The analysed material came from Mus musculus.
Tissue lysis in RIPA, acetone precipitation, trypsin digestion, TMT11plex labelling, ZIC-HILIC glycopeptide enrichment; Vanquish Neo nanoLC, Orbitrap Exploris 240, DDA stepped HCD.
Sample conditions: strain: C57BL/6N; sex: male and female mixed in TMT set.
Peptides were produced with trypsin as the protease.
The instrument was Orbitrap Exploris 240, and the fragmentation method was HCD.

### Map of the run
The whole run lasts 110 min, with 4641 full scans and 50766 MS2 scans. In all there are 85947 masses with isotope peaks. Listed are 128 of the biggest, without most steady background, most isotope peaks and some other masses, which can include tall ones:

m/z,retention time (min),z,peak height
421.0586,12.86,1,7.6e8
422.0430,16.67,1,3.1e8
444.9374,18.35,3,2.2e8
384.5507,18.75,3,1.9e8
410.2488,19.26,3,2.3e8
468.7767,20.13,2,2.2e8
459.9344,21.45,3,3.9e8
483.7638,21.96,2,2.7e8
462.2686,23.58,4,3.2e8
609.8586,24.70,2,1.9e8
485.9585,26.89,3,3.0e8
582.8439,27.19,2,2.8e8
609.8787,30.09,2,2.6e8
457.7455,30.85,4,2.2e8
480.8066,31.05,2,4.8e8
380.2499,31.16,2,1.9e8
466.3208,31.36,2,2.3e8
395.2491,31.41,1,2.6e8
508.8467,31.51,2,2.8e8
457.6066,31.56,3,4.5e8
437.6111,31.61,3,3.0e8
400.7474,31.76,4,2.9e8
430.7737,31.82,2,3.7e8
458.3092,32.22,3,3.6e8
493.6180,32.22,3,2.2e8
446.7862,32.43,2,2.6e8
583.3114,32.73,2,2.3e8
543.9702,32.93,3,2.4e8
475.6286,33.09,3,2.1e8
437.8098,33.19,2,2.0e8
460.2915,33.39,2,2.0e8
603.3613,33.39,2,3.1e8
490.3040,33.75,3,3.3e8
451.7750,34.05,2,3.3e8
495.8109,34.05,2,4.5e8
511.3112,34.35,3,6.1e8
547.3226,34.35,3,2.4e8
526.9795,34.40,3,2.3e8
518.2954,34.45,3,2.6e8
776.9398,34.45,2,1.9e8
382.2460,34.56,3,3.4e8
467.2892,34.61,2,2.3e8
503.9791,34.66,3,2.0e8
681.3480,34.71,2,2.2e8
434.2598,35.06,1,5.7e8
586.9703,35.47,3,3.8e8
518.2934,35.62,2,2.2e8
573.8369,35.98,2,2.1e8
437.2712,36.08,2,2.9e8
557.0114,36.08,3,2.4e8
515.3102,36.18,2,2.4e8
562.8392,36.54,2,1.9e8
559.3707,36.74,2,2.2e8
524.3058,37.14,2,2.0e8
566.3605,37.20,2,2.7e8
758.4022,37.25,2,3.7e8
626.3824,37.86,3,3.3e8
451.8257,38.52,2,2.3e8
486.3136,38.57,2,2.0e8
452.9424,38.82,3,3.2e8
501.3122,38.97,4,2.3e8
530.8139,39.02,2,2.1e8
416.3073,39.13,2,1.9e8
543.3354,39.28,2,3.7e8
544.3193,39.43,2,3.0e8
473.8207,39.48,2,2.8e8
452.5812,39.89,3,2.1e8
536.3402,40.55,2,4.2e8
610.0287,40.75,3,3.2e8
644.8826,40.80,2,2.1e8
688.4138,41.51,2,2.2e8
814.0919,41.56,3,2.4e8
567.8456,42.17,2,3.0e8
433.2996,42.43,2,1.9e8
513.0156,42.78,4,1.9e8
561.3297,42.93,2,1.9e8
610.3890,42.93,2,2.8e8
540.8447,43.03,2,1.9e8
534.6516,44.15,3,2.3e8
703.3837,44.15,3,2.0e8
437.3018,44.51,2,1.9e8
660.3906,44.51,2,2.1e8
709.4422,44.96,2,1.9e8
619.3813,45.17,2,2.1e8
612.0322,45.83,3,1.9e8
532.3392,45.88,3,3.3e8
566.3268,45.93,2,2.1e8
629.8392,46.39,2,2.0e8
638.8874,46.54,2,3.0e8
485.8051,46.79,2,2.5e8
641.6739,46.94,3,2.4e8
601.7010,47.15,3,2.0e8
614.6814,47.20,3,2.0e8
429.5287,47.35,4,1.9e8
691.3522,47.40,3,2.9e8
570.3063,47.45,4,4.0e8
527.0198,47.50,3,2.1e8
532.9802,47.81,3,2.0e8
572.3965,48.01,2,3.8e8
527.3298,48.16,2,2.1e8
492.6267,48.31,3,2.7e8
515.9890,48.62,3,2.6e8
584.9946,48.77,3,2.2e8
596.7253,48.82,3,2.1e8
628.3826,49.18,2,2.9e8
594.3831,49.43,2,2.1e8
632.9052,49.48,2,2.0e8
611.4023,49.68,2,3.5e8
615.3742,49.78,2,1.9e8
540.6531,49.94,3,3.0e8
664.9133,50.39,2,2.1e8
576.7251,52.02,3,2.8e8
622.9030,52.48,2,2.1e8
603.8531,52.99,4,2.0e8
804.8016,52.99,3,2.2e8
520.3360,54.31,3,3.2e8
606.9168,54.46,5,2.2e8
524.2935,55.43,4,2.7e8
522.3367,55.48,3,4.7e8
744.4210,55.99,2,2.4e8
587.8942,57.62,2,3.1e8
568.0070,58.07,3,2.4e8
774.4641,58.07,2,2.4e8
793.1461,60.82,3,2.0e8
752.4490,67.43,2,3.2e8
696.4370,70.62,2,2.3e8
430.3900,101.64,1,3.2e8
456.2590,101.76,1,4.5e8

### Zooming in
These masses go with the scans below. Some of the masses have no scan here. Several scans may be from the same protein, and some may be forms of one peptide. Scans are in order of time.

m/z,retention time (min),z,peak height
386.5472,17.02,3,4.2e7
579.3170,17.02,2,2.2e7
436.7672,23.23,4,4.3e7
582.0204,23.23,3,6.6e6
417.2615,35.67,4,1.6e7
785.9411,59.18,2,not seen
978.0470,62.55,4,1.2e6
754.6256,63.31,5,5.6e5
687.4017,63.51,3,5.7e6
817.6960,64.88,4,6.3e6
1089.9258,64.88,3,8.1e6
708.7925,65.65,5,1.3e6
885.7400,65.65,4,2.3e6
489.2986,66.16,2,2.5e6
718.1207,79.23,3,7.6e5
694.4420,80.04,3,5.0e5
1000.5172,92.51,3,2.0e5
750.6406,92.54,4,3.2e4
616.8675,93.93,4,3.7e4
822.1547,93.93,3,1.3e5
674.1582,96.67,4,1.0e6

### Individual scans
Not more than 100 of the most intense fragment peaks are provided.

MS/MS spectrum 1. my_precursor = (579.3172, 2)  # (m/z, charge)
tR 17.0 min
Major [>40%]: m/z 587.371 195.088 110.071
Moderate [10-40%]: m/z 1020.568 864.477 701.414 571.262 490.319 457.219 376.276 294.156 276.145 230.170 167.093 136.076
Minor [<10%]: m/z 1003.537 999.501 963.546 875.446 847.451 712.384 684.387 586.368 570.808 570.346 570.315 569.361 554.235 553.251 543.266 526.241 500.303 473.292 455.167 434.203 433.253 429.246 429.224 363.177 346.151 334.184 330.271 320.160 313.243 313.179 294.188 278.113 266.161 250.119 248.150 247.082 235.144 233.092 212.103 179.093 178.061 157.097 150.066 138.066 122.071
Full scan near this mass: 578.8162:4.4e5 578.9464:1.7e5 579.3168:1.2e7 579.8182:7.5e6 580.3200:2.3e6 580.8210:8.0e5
Assigned peaks: {"376.276": "y1 +K[TMT6plex]", "490.319": "y2 +N", "587.371": "y3 +P", "701.414": "y4 +N", "864.477": "y5 +Y", "963.546": "y6 +V", "1020.568": "y7 +G", "195.088": "b2 +HG", "294.156": "b3 +V", "457.219": "b4 +Y", "571.262": "b5 +N", "473.292": "y2-17", "569.361": "y3-18", "570.346": "y3-17", "684.387": "y4-17", "847.451": "y5-17", "1003.537": "y7-17", "276.145": "b3-18", "553.251": "b5-18", "554.235": "b5-17", "167.093": "a2", "266.161": "a3", "429.224": "a4", "543.266": "a5", "570.315": "precursor-18^2+", "570.808": "precursor-17^2+", "157.097": "GV internal", "212.103": "NP internal", "250.119": "YN-28 internal", "278.113": "YN internal", "320.160": "GVY internal", "434.203": "GVYN internal", "110.071": "imm. H", "136.076": "imm. Y", "230.170": "intact tag"}
Candidates, best first:
1. HGVYNPNK[TMT6plex] - firm

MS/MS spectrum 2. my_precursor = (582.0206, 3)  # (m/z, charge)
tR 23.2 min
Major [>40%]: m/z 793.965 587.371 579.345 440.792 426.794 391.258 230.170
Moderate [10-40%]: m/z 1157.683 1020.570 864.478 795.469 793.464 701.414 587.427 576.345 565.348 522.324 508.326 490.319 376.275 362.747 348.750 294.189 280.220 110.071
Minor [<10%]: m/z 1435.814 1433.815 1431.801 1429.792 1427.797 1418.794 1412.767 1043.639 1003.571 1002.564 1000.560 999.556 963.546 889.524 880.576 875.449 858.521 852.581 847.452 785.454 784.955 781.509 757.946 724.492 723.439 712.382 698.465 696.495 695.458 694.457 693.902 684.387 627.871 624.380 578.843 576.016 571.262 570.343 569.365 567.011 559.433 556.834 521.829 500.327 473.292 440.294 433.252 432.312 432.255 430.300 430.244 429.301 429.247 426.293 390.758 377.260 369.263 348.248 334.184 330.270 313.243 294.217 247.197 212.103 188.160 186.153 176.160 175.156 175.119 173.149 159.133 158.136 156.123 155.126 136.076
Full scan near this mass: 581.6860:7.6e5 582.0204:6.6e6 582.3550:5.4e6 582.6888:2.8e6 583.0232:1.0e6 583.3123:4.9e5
Against scan 1, the neutral mass is about 586.42 Da heavier. Shared peaks include scan 1's y1, y2, y3, y4, y5, y6 and y7. Shifted by that mass: scan 1's b2 to 781.509 (b3 here), b3 to 880.576 (b4 here), b4 to 1043.639 (b5 here), b5 to 1157.683 (b6 here).
Assigned peaks: {"376.275": "y1 +K[TMT6plex]", "490.319": "y2 +N", "587.371": "y3 +P", "294.189": "y3^2+", "701.414": "y4 +N", "864.478": "y5 +Y", "963.546": "y6 +V", "1020.570": "y7 +G", "587.427": "b1 +[TMT6plex]-K[TMT6plex]", "294.217": "b1^2+", "724.492": "b2 +H", "362.747": "b2^2+", "781.509": "b3 +G", "391.258": "b3^2+", "880.576": "b4 +V", "440.792": "b4^2+", "1043.639": "b5 +Y", "522.324": "b5^2+", "1157.683": "b6 +N", "579.345": "b6^2+", "627.871": "b7^2+ +P", "473.292": "y2-17", "569.365": "y3-18", "570.343": "y3-17", "684.387": "y4-17", "847.452": "y5-17", "559.433": "a1", "696.495": "a2", "852.581": "a4", "576.016": "precursor-18^3+", "576.345": "precursor-17^3+", "212.103": "NP internal", "110.071": "imm. H", "136.076": "imm. Y", "230.170": "intact tag"}
Candidates, best first:
1. [TMT6plex]-K[TMT6plex]HGVYNPNK[TMT6plex] - firm

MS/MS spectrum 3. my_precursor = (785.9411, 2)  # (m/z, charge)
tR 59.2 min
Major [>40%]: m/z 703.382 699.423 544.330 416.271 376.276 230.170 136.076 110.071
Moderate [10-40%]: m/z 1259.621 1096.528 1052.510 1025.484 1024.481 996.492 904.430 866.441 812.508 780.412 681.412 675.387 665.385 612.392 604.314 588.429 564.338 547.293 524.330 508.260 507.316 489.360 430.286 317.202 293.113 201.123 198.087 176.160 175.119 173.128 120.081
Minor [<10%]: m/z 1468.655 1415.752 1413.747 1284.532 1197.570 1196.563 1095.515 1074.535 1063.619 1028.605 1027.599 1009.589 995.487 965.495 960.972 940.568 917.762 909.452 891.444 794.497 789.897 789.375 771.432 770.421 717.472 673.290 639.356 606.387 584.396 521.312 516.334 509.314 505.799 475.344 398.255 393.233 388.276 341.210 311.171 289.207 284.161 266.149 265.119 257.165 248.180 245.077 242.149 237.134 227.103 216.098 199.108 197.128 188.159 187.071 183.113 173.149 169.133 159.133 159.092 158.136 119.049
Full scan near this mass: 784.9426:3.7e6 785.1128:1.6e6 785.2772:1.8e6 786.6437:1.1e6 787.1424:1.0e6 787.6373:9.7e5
Assigned peaks: {"376.276": "y1 +K[TMT6plex]", "475.344": "y2 +V", "606.387": "y3 +M", "1063.619": "y8", "393.233": "b1 +[TMT6plex]-Y", "508.260": "b2 +D", "965.495": "b7", "1096.528": "b8 +M", "136.076": "imm. Y", "230.170": "intact tag"}
Candidates, best first:
1. [TMT6plex]-YDLGGMVMVK[TMT6plex] - firm

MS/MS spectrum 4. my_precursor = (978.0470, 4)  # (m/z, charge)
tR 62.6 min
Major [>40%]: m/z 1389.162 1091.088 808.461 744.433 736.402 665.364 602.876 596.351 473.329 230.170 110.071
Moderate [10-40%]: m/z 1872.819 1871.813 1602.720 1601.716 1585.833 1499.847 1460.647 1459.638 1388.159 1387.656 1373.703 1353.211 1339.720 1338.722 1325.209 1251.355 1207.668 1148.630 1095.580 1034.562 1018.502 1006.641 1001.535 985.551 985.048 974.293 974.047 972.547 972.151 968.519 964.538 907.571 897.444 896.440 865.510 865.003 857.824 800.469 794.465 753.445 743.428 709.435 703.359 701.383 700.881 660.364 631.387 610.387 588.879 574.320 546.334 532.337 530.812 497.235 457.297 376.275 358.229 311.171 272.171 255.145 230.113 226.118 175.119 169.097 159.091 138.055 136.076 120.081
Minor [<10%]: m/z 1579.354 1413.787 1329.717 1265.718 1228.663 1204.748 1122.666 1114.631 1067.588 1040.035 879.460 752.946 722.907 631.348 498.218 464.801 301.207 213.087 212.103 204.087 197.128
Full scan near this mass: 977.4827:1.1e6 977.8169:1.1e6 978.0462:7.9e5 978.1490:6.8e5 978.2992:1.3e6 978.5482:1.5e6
Assigned peaks: {"175.119": "y1 +R", "272.171": "y2 +P", "596.351": "y6", "709.435": "y7 +I", "907.571": "y9 +VV", "1006.641": "y10 +V", "1338.722": "y13 +GC[Carbamidomethyl]D", "985.048": "y16^2+ +C[Carbamidomethyl]LK[TMT6plex]", "1091.088": "y18^2+ +PD", "1353.211": "y23^2+", "301.207": "b1 +[TMT6plex]-A", "464.801": "b5^2+", "546.334": "b6^2+ +Y", "1204.748": "b7 +L", "602.876": "b7^2+", "631.387": "b8^2+ +G", "744.433": "b10^2+ +PE", "808.461": "b11^2+ +Q", "865.003": "b12^2+ +L", "857.824": "b17^3+", "968.519": "b20^3+ +GC[Carbamidomethyl]D", "1001.535": "b21^3+ +V", "1034.562": "b22^3+ +V", "1067.588": "b23^3+ +V", "255.145": "y2-17", "226.118": "PAG internal", "136.076": "imm. Y", "230.170": "intact tag", "865.510": "b12^2+ M+1", "985.551": "y16^2+ M+1", "1339.720": "y13 M+1"}
Candidates, best first:
1. [TMT6plex]-ANVK[TMT6plex]GYLGPEQLPDC[Carbamidomethyl]LK[TMT6plex]GC[Carbamidomethyl]DVVVIPAGVPR - firm
Probable co-eluting peptide: [TMT6plex]-GTWEK[TMT6plex]PGDAAPMGYDFWYQPR, 3+, precursor 977.48. Ions: b3 574.320, b4 703.359, y6 896.440, b8 1329.717, y11 1459.638, y13 1601.716

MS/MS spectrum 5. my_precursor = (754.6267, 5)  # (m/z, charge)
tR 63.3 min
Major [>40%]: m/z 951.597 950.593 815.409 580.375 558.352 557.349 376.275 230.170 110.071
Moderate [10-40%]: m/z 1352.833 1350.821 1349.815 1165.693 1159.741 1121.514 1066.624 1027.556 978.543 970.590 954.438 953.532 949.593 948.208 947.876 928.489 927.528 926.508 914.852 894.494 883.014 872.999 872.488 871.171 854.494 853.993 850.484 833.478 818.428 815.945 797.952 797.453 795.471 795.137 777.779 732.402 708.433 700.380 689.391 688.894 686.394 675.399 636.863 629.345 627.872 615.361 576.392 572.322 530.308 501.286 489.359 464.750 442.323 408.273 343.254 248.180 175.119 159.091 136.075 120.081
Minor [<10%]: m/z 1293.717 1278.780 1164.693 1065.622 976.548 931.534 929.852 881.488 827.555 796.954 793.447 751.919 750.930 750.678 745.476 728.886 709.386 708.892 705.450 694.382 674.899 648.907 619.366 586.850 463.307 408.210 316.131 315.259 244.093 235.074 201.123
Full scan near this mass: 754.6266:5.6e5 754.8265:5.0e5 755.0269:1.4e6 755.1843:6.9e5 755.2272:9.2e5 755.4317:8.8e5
Assigned peaks: {"175.119": "y1 +R", "833.478": "y13^2+", "501.286": "b3 +[TMT6plex]-AAE", "572.322": "b4 +A", "629.345": "b5 +G", "700.380": "b6 +A", "815.409": "b7 +D", "928.489": "b8 +L", "1027.556": "b9 +V", "872.999": "y14-18^2+", "110.071": "imm. H", "120.081": "imm. F", "230.170": "intact tag"}
Candidates, best first:
1. [TMT6plex]-AAEAGADLVMLDNFK[TMT6plex]PEELHPTAATLK[TMT6plex]AR via the M+2 peak - fair

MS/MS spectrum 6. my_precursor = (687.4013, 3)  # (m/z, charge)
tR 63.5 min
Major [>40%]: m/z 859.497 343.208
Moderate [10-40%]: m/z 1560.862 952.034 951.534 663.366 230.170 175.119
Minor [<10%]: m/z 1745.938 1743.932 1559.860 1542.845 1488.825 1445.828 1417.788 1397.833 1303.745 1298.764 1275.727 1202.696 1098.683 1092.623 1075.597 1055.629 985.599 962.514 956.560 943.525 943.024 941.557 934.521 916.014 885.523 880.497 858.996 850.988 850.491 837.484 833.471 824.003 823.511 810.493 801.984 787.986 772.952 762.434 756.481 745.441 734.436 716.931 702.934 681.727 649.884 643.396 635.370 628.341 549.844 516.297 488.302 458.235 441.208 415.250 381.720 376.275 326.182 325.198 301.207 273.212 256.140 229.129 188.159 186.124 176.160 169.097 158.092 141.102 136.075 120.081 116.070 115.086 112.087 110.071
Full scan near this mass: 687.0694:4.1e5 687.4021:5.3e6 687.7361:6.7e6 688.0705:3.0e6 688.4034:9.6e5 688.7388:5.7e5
Assigned peaks: {"175.119": "y1 +R", "343.208": "y3 +PA", "458.235": "y4 +D", "628.341": "y6 +GL", "985.599": "y7 +K[TMT6plex]", "1098.683": "y8 +L", "549.844": "y8^2+", "1298.764": "y10 +AE", "649.884": "y10^2+", "1397.833": "y11 +V", "772.952": "y12^2+ +F", "880.497": "y14^2+ +NT", "301.207": "b1 +[TMT6plex]-A", "415.250": "b2 +N", "516.297": "b3 +T", "663.366": "b4 +F", "762.434": "b5 +V", "833.471": "b6 +A", "962.514": "b7 +E", "1075.597": "b8 +L", "716.931": "b9^2+ +K[TMT6plex]", "745.441": "b10^2+ +G", "801.984": "b11^2+ +L", "859.497": "b12^2+ +D", "158.092": "y1-17", "229.129": "y2-17", "325.198": "y3-18", "326.182": "y3-17", "441.208": "y4-17", "850.491": "b12-18^2+", "850.988": "b12-17^2+", "273.212": "a1", "488.302": "a3", "635.370": "a4", "734.436": "a5", "934.521": "a7", "681.727": "precursor-17^3+", "141.102": "PA-28 internal", "169.097": "PA internal", "643.396": "K[TMT6plex]GLD internal", "112.087": "imm. R-17", "120.081": "imm. F", "230.170": "intact tag"}
Candidates, best first:
1. [TMT6plex]-ANTFVAELK[TMT6plex]GLDPAR - firm

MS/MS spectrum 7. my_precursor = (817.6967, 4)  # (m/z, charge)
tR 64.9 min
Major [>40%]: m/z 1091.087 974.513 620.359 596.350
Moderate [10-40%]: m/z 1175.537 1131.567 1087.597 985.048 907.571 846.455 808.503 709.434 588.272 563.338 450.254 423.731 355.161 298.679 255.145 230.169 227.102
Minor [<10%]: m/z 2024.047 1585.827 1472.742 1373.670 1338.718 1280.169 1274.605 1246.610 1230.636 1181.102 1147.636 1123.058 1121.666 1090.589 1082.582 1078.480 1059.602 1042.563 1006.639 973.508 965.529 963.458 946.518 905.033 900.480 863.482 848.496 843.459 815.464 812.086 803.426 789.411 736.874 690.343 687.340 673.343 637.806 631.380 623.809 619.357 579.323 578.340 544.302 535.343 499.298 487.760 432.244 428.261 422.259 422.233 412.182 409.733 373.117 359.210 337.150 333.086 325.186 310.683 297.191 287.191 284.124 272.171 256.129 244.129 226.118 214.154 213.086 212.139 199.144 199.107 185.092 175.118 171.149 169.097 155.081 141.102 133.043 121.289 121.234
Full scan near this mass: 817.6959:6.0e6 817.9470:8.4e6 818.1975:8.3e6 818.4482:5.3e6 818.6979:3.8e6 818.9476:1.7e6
Against scan 4, this peptide measures about 641.40 Da lighter. Recurring here: that scan's y2, y6, y7, y9, y10, y13, y16^2+ and y18^2+. Shifted by that mass: that scan's b7 to 563.338 (b3 here).
Assigned peaks: {"175.118": "y1 +R", "272.171": "y2 +P", "428.261": "y4 +GV", "499.298": "y5 +A", "596.350": "y6 +P", "298.679": "y6^2+", "709.434": "y7 +I", "808.503": "y8 +V", "907.571": "y9 +V", "1006.639": "y10 +V", "1121.666": "y11 +D", "1338.718": "y13 +GC[Carbamidomethyl]", "848.496": "y14^2+ +K[TMT6plex]", "905.033": "y15^2+ +L", "985.048": "y16^2+ +C[Carbamidomethyl]", "1042.563": "y17^2+ +D", "1091.087": "y18^2+ +P", "1147.636": "y19^2+ +L", "287.191": "b1 +[TMT6plex]-G", "450.254": "b2 +Y", "563.338": "b3 +L", "620.359": "b4 +G", "846.455": "b6 +PE", "974.513": "b7 +Q", "1087.597": "b8 +L", "965.529": "b13^2+", "1131.567": "b16^2+ +GC[Carbamidomethyl]D", "1181.102": "b17^2+ +V", "1230.636": "b18^2+ +V", "1280.169": "b19^2+ +V", "255.145": "y2-17", "579.323": "y6-17", "1082.582": "y18-17^2+", "432.244": "b2-18", "1123.058": "b16-17^2+", "422.259": "a2", "535.343": "a3", "946.518": "a7", "1059.602": "a8", "141.102": "PA-28 internal", "155.081": "GP internal", "169.097": "PA internal", "171.149": "VV-28 internal", "185.092": "PD-28 internal", "199.107": "PE-28 internal", "199.144": "VV internal", "213.086": "PD internal", "226.118": "PAG internal", "227.102": "PE internal", "284.124": "GPE internal", "325.186": "PAGV internal", "333.086": "GC[Carbamidomethyl]D internal", "337.150": "PEQ-18 internal", "355.161": "PEQ internal", "373.117": "PDC[Carbamidomethyl] internal", "412.182": "GPEQ internal", "631.380": "C[Carbamidomethyl]LK[TMT6plex] internal", "690.343": "K[TMT6plex]GC[Carbamidomethyl]D internal", "843.459": "PDC[Carbamidomethyl]LK[TMT6plex] internal", "900.480": "PDC[Carbamidomethyl]LK[TMT6plex]G internal", "133.043": "imm. C(cam)", "230.169": "intact tag"}
Candidates, best first:
1. [TMT6plex]-GYLGPEQLPDC[Carbamidomethyl]LK[TMT6plex]GC[Carbamidomethyl]DVVVIPAGVPR - firm

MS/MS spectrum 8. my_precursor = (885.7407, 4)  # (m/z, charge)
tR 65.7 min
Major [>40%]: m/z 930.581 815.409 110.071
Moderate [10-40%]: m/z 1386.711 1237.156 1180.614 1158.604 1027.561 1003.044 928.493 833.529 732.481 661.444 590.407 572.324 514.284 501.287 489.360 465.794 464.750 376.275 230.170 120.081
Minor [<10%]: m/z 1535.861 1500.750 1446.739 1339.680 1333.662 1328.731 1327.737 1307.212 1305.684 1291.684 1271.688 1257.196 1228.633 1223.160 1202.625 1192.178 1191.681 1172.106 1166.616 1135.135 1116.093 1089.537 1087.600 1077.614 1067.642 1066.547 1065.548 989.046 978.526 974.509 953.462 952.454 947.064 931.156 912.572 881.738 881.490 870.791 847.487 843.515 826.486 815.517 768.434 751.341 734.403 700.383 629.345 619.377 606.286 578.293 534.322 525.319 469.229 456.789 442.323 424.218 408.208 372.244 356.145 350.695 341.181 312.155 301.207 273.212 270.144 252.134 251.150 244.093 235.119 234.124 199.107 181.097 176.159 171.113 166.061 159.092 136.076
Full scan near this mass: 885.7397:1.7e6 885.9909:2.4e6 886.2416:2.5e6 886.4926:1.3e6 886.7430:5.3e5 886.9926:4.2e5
Assigned peaks: {"376.275": "y1 +K[TMT6plex]", "489.360": "y2 +L", "590.407": "y3 +T", "661.444": "y4 +A", "732.481": "y5 +A", "833.529": "y6 +T", "930.581": "y7 +P", "465.794": "y7^2+", "1067.642": "y8 +H", "534.322": "y8^2+", "1535.861": "y12", "768.434": "y12^2+", "947.064": "y13^2+ +K[TMT6plex]", "1077.614": "y15^2+ +NF", "1135.135": "y16^2+ +D", "1191.681": "y17^2+ +L", "1257.196": "y18^2+ +M", "301.207": "b1 +[TMT6plex]-A", "372.244": "b2 +A", "501.287": "b3 +E", "572.324": "b4 +A", "629.345": "b5 +G", "700.383": "b6 +A", "815.409": "b7 +D", "928.493": "b8 +L", "1027.561": "b9 +V", "1158.604": "b10 +M", "1271.688": "b11 +L", "1386.711": "b12 +D", "1500.750": "b13 +N", "1003.044": "b15^2+ +FK[TMT6plex]", "1116.093": "b17^2+ +PE", "1180.614": "b18^2+ +E", "1237.156": "b19^2+ +L", "1305.684": "b20^2+ +H", "870.791": "b20^3+", "815.517": "y6-18", "912.572": "y7-18", "456.789": "y7-18^2+", "525.319": "y8-18^2+", "1172.106": "b18-17^2+", "1228.633": "b19-17^2+", "273.212": "a1", "881.490": "precursor-17^4+", "171.113": "PT-28 internal", "181.097": "PT-18 internal", "199.107": "PT internal", "235.119": "HP internal", "244.093": "GAD internal", "251.150": "LH internal", "252.134": "PTA-18 internal", "270.144": "PTA internal", "341.181": "PTAA internal", "356.145": "PEE internal", "469.229": "PEEL internal", "606.286": "PEELH internal", "619.377": "NFK[TMT6plex] internal", "734.403": "DNFK[TMT6plex] internal", "110.071": "imm. H", "120.081": "imm. F", "230.170": "intact tag", "881.738": "precursor-17^4+ M+1", "1192.178": "y17^2+ M+1"}
Candidates, best first:
1. [TMT6plex]-AAEAGADLVMLDNFK[TMT6plex]PEELHPTAATLK[TMT6plex] - firm

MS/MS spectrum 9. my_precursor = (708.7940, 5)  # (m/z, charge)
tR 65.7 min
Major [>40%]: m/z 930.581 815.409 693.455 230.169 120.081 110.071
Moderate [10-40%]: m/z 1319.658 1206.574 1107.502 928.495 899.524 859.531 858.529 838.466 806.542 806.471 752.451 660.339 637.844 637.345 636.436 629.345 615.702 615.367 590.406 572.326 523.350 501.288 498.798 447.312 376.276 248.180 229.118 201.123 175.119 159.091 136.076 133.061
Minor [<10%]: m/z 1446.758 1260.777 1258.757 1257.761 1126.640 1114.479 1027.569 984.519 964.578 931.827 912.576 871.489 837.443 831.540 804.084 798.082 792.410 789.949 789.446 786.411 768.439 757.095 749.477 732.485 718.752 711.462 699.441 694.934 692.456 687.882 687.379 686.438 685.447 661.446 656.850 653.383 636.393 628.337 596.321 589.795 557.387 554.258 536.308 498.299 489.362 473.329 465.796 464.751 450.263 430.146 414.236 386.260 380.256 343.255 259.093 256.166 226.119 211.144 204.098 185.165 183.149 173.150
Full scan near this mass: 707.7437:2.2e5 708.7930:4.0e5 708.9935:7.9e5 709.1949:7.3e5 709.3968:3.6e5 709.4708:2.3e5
Same neutral mass as scan 8, in a different charge state and at about the same time. The peaks in common include that scan's y1, y2, y3, y4, y5, y7, y7^2+ and y12^2+.
Assigned peaks: {"376.276": "y1 +K[TMT6plex]", "489.362": "y2 +L", "590.406": "y3 +T", "661.446": "y4 +A", "732.485": "y5 +A", "930.581": "y7 +PT", "465.796": "y7^2+", "768.439": "y12^2+", "718.752": "y15^3+ +NFK[TMT6plex]", "757.095": "y16^3+ +D", "838.466": "y18^3+ +ML", "871.489": "y19^3+ +V", "501.288": "b3 +[TMT6plex]-AAE", "572.326": "b4 +A", "629.345": "b5 +G", "815.409": "b7 +AD", "928.495": "b8 +L", "1027.569": "b9 +V", "912.576": "y7-18", "110.071": "imm. H", "120.081": "imm. F", "230.169": "intact tag"}
Candidates, best first:
1. [TMT6plex]-AAEAGADLVMLDNFK[TMT6plex]PEELHPTAATLK[TMT6plex] - firm

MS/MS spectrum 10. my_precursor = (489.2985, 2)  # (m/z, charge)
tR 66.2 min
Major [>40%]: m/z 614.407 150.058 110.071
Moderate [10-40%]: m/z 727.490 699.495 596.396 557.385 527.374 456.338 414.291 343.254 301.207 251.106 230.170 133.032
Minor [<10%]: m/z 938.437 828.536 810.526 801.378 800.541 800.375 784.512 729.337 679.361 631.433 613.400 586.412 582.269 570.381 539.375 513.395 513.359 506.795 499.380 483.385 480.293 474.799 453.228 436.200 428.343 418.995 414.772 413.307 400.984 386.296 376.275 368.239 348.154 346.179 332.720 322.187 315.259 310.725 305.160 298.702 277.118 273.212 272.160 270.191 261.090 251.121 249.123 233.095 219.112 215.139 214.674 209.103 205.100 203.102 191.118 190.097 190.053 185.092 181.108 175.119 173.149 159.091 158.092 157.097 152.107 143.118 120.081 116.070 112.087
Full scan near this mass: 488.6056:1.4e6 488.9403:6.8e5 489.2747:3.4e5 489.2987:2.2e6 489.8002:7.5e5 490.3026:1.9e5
Assigned peaks: {"150.058": "y1 +M", "251.106": "y2 +T", "343.254": "b1 +[TMT6plex]-L", "456.338": "b2 +I", "557.385": "b3 +T", "614.407": "b4 +G", "727.490": "b5 +L", "828.536": "b6 +T", "233.095": "y2-18", "346.179": "y3-18", "539.375": "b3-18", "596.396": "b4-18", "810.526": "b6-18", "315.259": "a1", "428.343": "a2", "586.412": "a4", "699.495": "a5", "800.541": "a6", "480.293": "precursor-18^2+", "215.139": "IT internal", "272.160": "ITG internal", "230.170": "intact tag"}
Candidates, best first:
1. [TMT6plex]-LITGLTM - good

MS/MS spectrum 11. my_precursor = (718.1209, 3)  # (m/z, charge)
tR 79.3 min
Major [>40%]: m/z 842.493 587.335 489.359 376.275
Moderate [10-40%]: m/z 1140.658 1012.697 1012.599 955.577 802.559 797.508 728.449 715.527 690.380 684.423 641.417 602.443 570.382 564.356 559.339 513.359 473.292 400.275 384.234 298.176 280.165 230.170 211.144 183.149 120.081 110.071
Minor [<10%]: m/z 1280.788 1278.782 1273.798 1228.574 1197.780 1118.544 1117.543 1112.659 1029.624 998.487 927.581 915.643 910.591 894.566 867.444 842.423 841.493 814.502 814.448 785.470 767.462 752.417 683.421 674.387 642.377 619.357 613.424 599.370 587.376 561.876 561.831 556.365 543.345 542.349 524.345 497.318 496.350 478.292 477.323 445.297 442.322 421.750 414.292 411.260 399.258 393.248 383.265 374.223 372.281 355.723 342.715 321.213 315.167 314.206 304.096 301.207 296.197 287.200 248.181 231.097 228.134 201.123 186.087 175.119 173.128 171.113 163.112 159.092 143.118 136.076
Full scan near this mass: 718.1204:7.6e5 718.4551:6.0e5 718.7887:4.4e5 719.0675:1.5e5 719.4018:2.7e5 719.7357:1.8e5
Assigned peaks: {"376.275": "y1 +K[TMT6plex]", "489.359": "y2 +L", "602.443": "y3 +L", "715.527": "y4 +L", "802.559": "y5 +S", "915.643": "y6 +L", "1012.697": "y7 +P", "1197.780": "y9 +GQ", "301.207": "b1 +[TMT6plex]-A", "400.275": "b2 +V", "513.359": "b3 +L", "570.382": "b4 +G", "641.417": "b5 +A", "728.449": "b6 +S", "785.470": "b7 +G", "842.493": "b8 +G", "955.577": "b9 +I", "1012.599": "b10 +G", "1140.658": "b11 +Q", "561.876": "y8-18^2+", "767.462": "b7-18", "372.281": "a2", "613.424": "a5", "814.502": "a8", "927.581": "a9", "1112.659": "a11", "143.118": "LG-28 internal", "171.113": "LG internal", "173.128": "LS-28 internal", "183.149": "PL-28 internal", "186.087": "GQ internal", "201.123": "LS internal", "211.144": "PL internal", "228.134": "GGI internal", "280.165": "PLS-18 internal", "296.197": "LSL-18 internal", "298.176": "PLS internal", "314.206": "LSL internal", "315.167": "SGGI internal", "411.260": "PLSL internal", "524.345": "PLSLL internal", "230.170": "intact tag"}
Candidates, best first:
1. [TMT6plex]-AVLGASGGIGQPLSLLLK[TMT6plex] - firm

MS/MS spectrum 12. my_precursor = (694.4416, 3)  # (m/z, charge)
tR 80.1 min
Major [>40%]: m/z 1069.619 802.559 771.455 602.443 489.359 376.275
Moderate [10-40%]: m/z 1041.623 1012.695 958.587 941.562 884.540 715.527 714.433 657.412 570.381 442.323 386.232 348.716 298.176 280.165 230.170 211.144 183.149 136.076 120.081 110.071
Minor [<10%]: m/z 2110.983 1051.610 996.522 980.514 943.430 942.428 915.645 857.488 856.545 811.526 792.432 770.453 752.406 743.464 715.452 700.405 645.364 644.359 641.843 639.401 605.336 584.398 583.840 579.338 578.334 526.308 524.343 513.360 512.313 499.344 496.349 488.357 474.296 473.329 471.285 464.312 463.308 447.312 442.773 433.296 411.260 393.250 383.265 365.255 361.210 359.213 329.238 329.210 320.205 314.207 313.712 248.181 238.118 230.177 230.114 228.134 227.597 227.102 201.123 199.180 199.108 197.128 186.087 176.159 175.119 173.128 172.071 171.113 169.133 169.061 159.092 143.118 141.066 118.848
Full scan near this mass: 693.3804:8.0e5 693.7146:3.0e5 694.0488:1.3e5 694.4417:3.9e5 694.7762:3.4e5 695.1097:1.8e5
Relative to scan 11, the neutral mass is about 71.04 Da lighter. The peaks in common include scan 11's y1, y2, y3, y4, y5, y6 and y7. Moved by the same mass: scan 11's b2 to 329.238 (b1 here), b3 to 442.323 (b2 here), b4 to 499.344 (b3 here), b5 to 570.381 (b4 here), b6 to 657.412 (b5 here).
Assigned peaks: {"376.275": "y1 +K[TMT6plex]", "489.359": "y2 +L", "602.443": "y3 +L", "715.527": "y4 +L", "802.559": "y5 +S", "915.645": "y6 +L", "1012.695": "y7 +P", "329.238": "b1 +[TMT6plex]-V", "442.323": "b2 +L", "499.344": "b3 +G", "570.381": "b4 +A", "657.412": "b5 +S", "714.433": "b6 +G", "771.455": "b7 +G", "884.540": "b8 +I", "941.562": "b9 +G", "1069.619": "b10 +Q", "639.401": "b5-18", "1051.610": "b10-18", "743.464": "a7", "856.545": "a8", "1041.623": "a10", "143.118": "LG-28 internal", "171.113": "LG internal", "173.128": "LS-28 internal", "183.149": "PL-28 internal", "186.087": "GQ internal", "201.123": "LS internal", "211.144": "PL internal", "228.134": "GGI internal", "280.165": "PLS-18 internal", "298.176": "PLS internal", "314.207": "LSL internal", "411.260": "PLSL internal", "524.343": "PLSLL internal", "230.170": "intact tag"}
Candidates, best first:
1. [TMT6plex]-VLGASGGIGQPLSLLLK[TMT6plex] - firm

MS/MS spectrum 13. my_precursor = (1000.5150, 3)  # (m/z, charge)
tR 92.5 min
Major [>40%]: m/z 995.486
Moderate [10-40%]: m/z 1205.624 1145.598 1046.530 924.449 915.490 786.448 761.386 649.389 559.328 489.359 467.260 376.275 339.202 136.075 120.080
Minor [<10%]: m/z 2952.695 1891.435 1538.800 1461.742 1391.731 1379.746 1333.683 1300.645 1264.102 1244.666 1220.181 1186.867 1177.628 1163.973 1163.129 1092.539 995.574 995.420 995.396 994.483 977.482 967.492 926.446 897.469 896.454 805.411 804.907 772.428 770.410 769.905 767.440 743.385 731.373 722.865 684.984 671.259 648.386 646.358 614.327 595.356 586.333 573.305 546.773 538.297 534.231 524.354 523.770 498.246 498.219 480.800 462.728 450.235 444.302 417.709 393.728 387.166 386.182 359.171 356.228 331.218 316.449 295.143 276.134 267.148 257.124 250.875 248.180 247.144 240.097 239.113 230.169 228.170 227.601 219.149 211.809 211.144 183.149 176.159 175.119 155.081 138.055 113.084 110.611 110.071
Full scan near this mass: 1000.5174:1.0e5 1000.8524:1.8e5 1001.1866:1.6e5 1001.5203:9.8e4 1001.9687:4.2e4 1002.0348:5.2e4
Assigned peaks: {"376.275": "y1 +K[TMT6plex]", "489.359": "y2 +L", "649.389": "y3 +C[Carbamidomethyl]", "786.448": "y4 +H", "393.728": "y4^2+", "915.490": "y5 +E", "1046.530": "y6 +M", "523.770": "y6^2+", "1145.598": "y7 +V", "573.305": "y7^2+", "1244.666": "y8 +V", "1391.731": "y9 +F", "1538.800": "y10 +F", "769.905": "y10^2+", "331.218": "b1 +[TMT6plex]-T", "444.302": "b2 +L", "559.328": "b3 +D", "646.358": "b4 +S", "761.386": "b5 +D", "924.449": "b6 +Y", "995.486": "b7 +A", "1092.539": "b8 +P", "1205.624": "b9 +L", "1333.683": "b10 +Q", "1461.742": "b11 +Q", "614.327": "y8-17^2+", "977.482": "b7-18", "896.454": "a6", "967.492": "a7", "1177.628": "a9", "183.149": "PL-28 internal", "211.144": "PL internal", "219.149": "FV-28 internal", "247.144": "FV internal", "257.124": "QQ internal", "267.148": "FF-28 internal", "276.134": "QF internal", "295.143": "FF internal", "339.202": "PLQ internal", "467.260": "PLQQ internal", "110.071": "imm. H", "120.080": "imm. F", "136.075": "imm. Y", "230.169": "intact tag", "770.410": "y10^2+ M+1"}
Candidates, best first:
1. [TMT6plex]-TLDSDYAPLQQFFVVMEHC[Carbamidomethyl]LK[TMT6plex] - firm

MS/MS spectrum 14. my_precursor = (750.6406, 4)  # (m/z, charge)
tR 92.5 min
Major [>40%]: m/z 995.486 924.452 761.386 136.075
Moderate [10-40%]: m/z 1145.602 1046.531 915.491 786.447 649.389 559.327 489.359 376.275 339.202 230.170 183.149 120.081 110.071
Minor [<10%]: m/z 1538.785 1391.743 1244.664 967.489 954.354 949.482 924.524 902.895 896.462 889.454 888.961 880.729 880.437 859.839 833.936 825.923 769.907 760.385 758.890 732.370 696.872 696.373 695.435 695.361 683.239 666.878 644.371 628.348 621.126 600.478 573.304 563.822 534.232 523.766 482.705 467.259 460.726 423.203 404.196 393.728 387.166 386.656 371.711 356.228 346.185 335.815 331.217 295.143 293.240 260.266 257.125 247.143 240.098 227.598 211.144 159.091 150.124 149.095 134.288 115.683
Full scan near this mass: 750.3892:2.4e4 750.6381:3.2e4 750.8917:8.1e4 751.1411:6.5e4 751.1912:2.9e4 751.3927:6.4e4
The same neutral mass as scan 13, in a different charge state and at about the same time. Recurring here: scan 13's y5, y6, y6^2+, y7, y7^2+, y8, y9 and y10^2+.
Assigned peaks: {"376.275": "y1 +K[TMT6plex]", "489.359": "y2 +L", "649.389": "y3 +C[Carbamidomethyl]", "786.447": "y4 +H", "393.728": "y4^2+", "915.491": "y5 +E", "1046.531": "y6 +M", "523.766": "y6^2+", "1145.602": "y7 +V", "573.304": "y7^2+", "1244.664": "y8 +V", "1391.743": "y9 +F", "696.373": "y9^2+", "769.907": "y10^2+ +F", "833.936": "y11^2+ +Q", "331.217": "b1 +[TMT6plex]-T", "559.327": "b3 +LD", "761.386": "b5 +SD", "924.452": "b6 +Y", "995.486": "b7 +A", "888.961": "y12-18^2+", "889.454": "y12-17^2+", "628.348": "b4-18", "967.489": "a7", "183.149": "PL-28 internal", "211.144": "PL internal", "247.143": "FV internal", "257.125": "QQ internal", "295.143": "FF internal", "339.202": "PLQ internal", "404.196": "QQF internal", "423.203": "QFF internal", "467.259": "PLQQ internal", "110.071": "imm. H", "120.081": "imm. F", "136.075": "imm. Y", "230.170": "intact tag", "696.872": "y9^2+ M+1"}
Candidates, best first:
1. [TMT6plex]-TLDSDYAPLQQFFVVMEHC[Carbamidomethyl]LK[TMT6plex] - firm

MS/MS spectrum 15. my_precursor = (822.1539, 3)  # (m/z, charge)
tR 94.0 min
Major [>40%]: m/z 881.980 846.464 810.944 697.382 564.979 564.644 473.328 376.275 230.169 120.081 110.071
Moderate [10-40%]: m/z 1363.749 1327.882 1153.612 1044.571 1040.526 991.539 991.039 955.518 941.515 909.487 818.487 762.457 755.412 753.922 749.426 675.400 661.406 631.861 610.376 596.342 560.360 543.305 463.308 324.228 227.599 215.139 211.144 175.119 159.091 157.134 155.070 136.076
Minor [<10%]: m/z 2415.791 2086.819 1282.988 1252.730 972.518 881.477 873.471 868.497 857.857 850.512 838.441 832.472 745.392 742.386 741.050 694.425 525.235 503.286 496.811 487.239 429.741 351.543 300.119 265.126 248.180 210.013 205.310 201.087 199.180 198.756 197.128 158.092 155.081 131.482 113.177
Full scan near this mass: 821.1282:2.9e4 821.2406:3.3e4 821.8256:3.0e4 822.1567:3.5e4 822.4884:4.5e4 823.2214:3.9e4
Assigned peaks: {"376.275": "y1 +K[TMT6plex]", "473.328": "y2 +P", "560.360": "y3 +S", "661.406": "y4 +T", "762.457": "y5 +T", "909.487": "b8", "1040.526": "b9 +M", "1153.612": "b10 +I", "1363.749": "b12 +PL", "215.139": "a2", "324.228": "IPL internal", "110.071": "imm. H", "230.169": "intact tag"}
Candidates, best first:
1. ELTLMALHMIPLILLTTSPK[TMT6plex] - good

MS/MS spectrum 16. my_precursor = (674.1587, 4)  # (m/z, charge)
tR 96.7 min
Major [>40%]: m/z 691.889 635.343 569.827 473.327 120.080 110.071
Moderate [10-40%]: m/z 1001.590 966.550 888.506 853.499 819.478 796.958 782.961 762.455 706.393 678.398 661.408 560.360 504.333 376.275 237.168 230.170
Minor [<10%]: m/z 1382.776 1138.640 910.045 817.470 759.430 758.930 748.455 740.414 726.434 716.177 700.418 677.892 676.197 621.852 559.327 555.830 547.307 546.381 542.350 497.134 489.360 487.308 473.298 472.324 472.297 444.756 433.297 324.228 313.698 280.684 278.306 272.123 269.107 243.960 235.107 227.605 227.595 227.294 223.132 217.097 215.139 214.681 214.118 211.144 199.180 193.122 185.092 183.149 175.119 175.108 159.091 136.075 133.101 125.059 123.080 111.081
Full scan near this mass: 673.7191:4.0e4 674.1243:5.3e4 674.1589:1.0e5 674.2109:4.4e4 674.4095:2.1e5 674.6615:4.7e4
Relative to scan 15, this peptide measures about 229.17 Da heavier. Recurring here: scan 15's y1, y2, y3, y4 and y5. Shifted by that mass: that scan's b8 to 1138.640, b10 to 1382.776.
Assigned peaks: {"376.275": "y1 +K[TMT6plex]", "473.327": "y2 +P", "237.168": "y2^2+", "560.360": "y3 +S", "280.684": "y3^2+", "661.408": "y4 +T", "762.455": "y5 +T", "472.297": "b2 +[TMT6plex]-EL", "817.470": "b5 +TLM", "888.506": "b6 +A", "1001.590": "b7 +L", "1138.640": "b8 +H", "569.827": "b8^2+", "635.343": "b9^2+ +M", "1382.776": "b10 +I", "691.889": "b10^2+", "740.414": "b11^2+ +P", "796.958": "b12^2+ +L", "853.499": "b13^2+ +I", "910.045": "b14^2+ +L", "542.350": "y3-18", "183.149": "IP-28 internal", "185.092": "SP internal", "211.144": "IP internal", "215.139": "LT internal", "269.107": "HM internal", "324.228": "IPL internal", "110.071": "imm. H", "230.170": "intact tag"}
Candidates, best first:
1. [TMT6plex]-ELTLMALHMIPLILLTTSPK[TMT6plex] - firm

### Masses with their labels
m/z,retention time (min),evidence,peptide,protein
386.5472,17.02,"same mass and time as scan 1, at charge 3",HGVYNPNK[TMT6plex],Mdh2
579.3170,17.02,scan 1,HGVYNPNK[TMT6plex],Mdh2
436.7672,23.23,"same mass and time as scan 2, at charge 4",[TMT6plex]-K[TMT6plex]HGVYNPNK[TMT6plex],Mdh2
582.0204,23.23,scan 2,[TMT6plex]-K[TMT6plex]HGVYNPNK[TMT6plex],Mdh2
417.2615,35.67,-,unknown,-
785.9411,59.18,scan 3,[TMT6plex]-YDLGGMVMVK[TMT6plex],Qprt
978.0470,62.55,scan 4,[TMT6plex]-ANVK[TMT6plex]GYLGPEQLPDC[Carbamidomethyl]LK[TMT6plex]GC[Carbamidomethyl]DVVVIPAGVPR,Mdh2
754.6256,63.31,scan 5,[TMT6plex]-AAEAGADLVMLDNFK[TMT6plex]PEELHPTAATLK[TMT6plex]AR via the M+2 peak (uncertain),"Qprt, if the peptide is right"
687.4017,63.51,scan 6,[TMT6plex]-ANTFVAELK[TMT6plex]GLDPAR,Mdh2
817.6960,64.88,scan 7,[TMT6plex]-GYLGPEQLPDC[Carbamidomethyl]LK[TMT6plex]GC[Carbamidomethyl]DVVVIPAGVPR,Mdh2
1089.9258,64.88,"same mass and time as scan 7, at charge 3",[TMT6plex]-GYLGPEQLPDC[Carbamidomethyl]LK[TMT6plex]GC[Carbamidomethyl]DVVVIPAGVPR,Mdh2
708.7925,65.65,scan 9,[TMT6plex]-AAEAGADLVMLDNFK[TMT6plex]PEELHPTAATLK[TMT6plex],Qprt
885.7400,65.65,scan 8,[TMT6plex]-AAEAGADLVMLDNFK[TMT6plex]PEELHPTAATLK[TMT6plex],Qprt
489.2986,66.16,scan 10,[TMT6plex]-LITGLTM,Mtnd4 (or a close relative)
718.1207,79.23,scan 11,[TMT6plex]-AVLGASGGIGQPLSLLLK[TMT6plex],Mdh2
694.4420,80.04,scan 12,[TMT6plex]-VLGASGGIGQPLSLLLK[TMT6plex],Mdh2
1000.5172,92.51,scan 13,[TMT6plex]-TLDSDYAPLQQFFVVMEHC[Carbamidomethyl]LK[TMT6plex],Rufy3 (or a close relative)
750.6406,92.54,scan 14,[TMT6plex]-TLDSDYAPLQQFFVVMEHC[Carbamidomethyl]LK[TMT6plex],Rufy3 (or a close relative)
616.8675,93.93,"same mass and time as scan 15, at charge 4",ELTLMALHMIPLILLTTSPK[TMT6plex],Mtnd4
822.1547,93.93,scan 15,ELTLMALHMIPLILLTTSPK[TMT6plex],Mtnd4
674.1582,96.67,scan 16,[TMT6plex]-ELTLMALHMIPLILLTTSPK[TMT6plex],Mtnd4

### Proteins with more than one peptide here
- Scans 1, 2, 4, 6, 7, 11 and 12: 7 peptides of Malate dehydrogenase, mitochondrial (Mdh2, P08249). These scans cover residues 28-45, 75-104, 157-165 and 177-191 of its 338 residues.
- Scans 3, 8 and 9: 2 peptides of Nicotinate-nucleotide pyrophosphorylase [carboxylating] (Qprt, Q91X91). These scans cover residues 162-171 and 211-237 of its 299 residues. Scan 5 may belong here too.
- Scans 10, 15 and 16: 2 peptides of NADH-ubiquinone oxidoreductase chain 4 (Mtnd4, P03911). These scans cover residues 433-459 of its 459 residues. 1 of the peptides could also come from a close relative.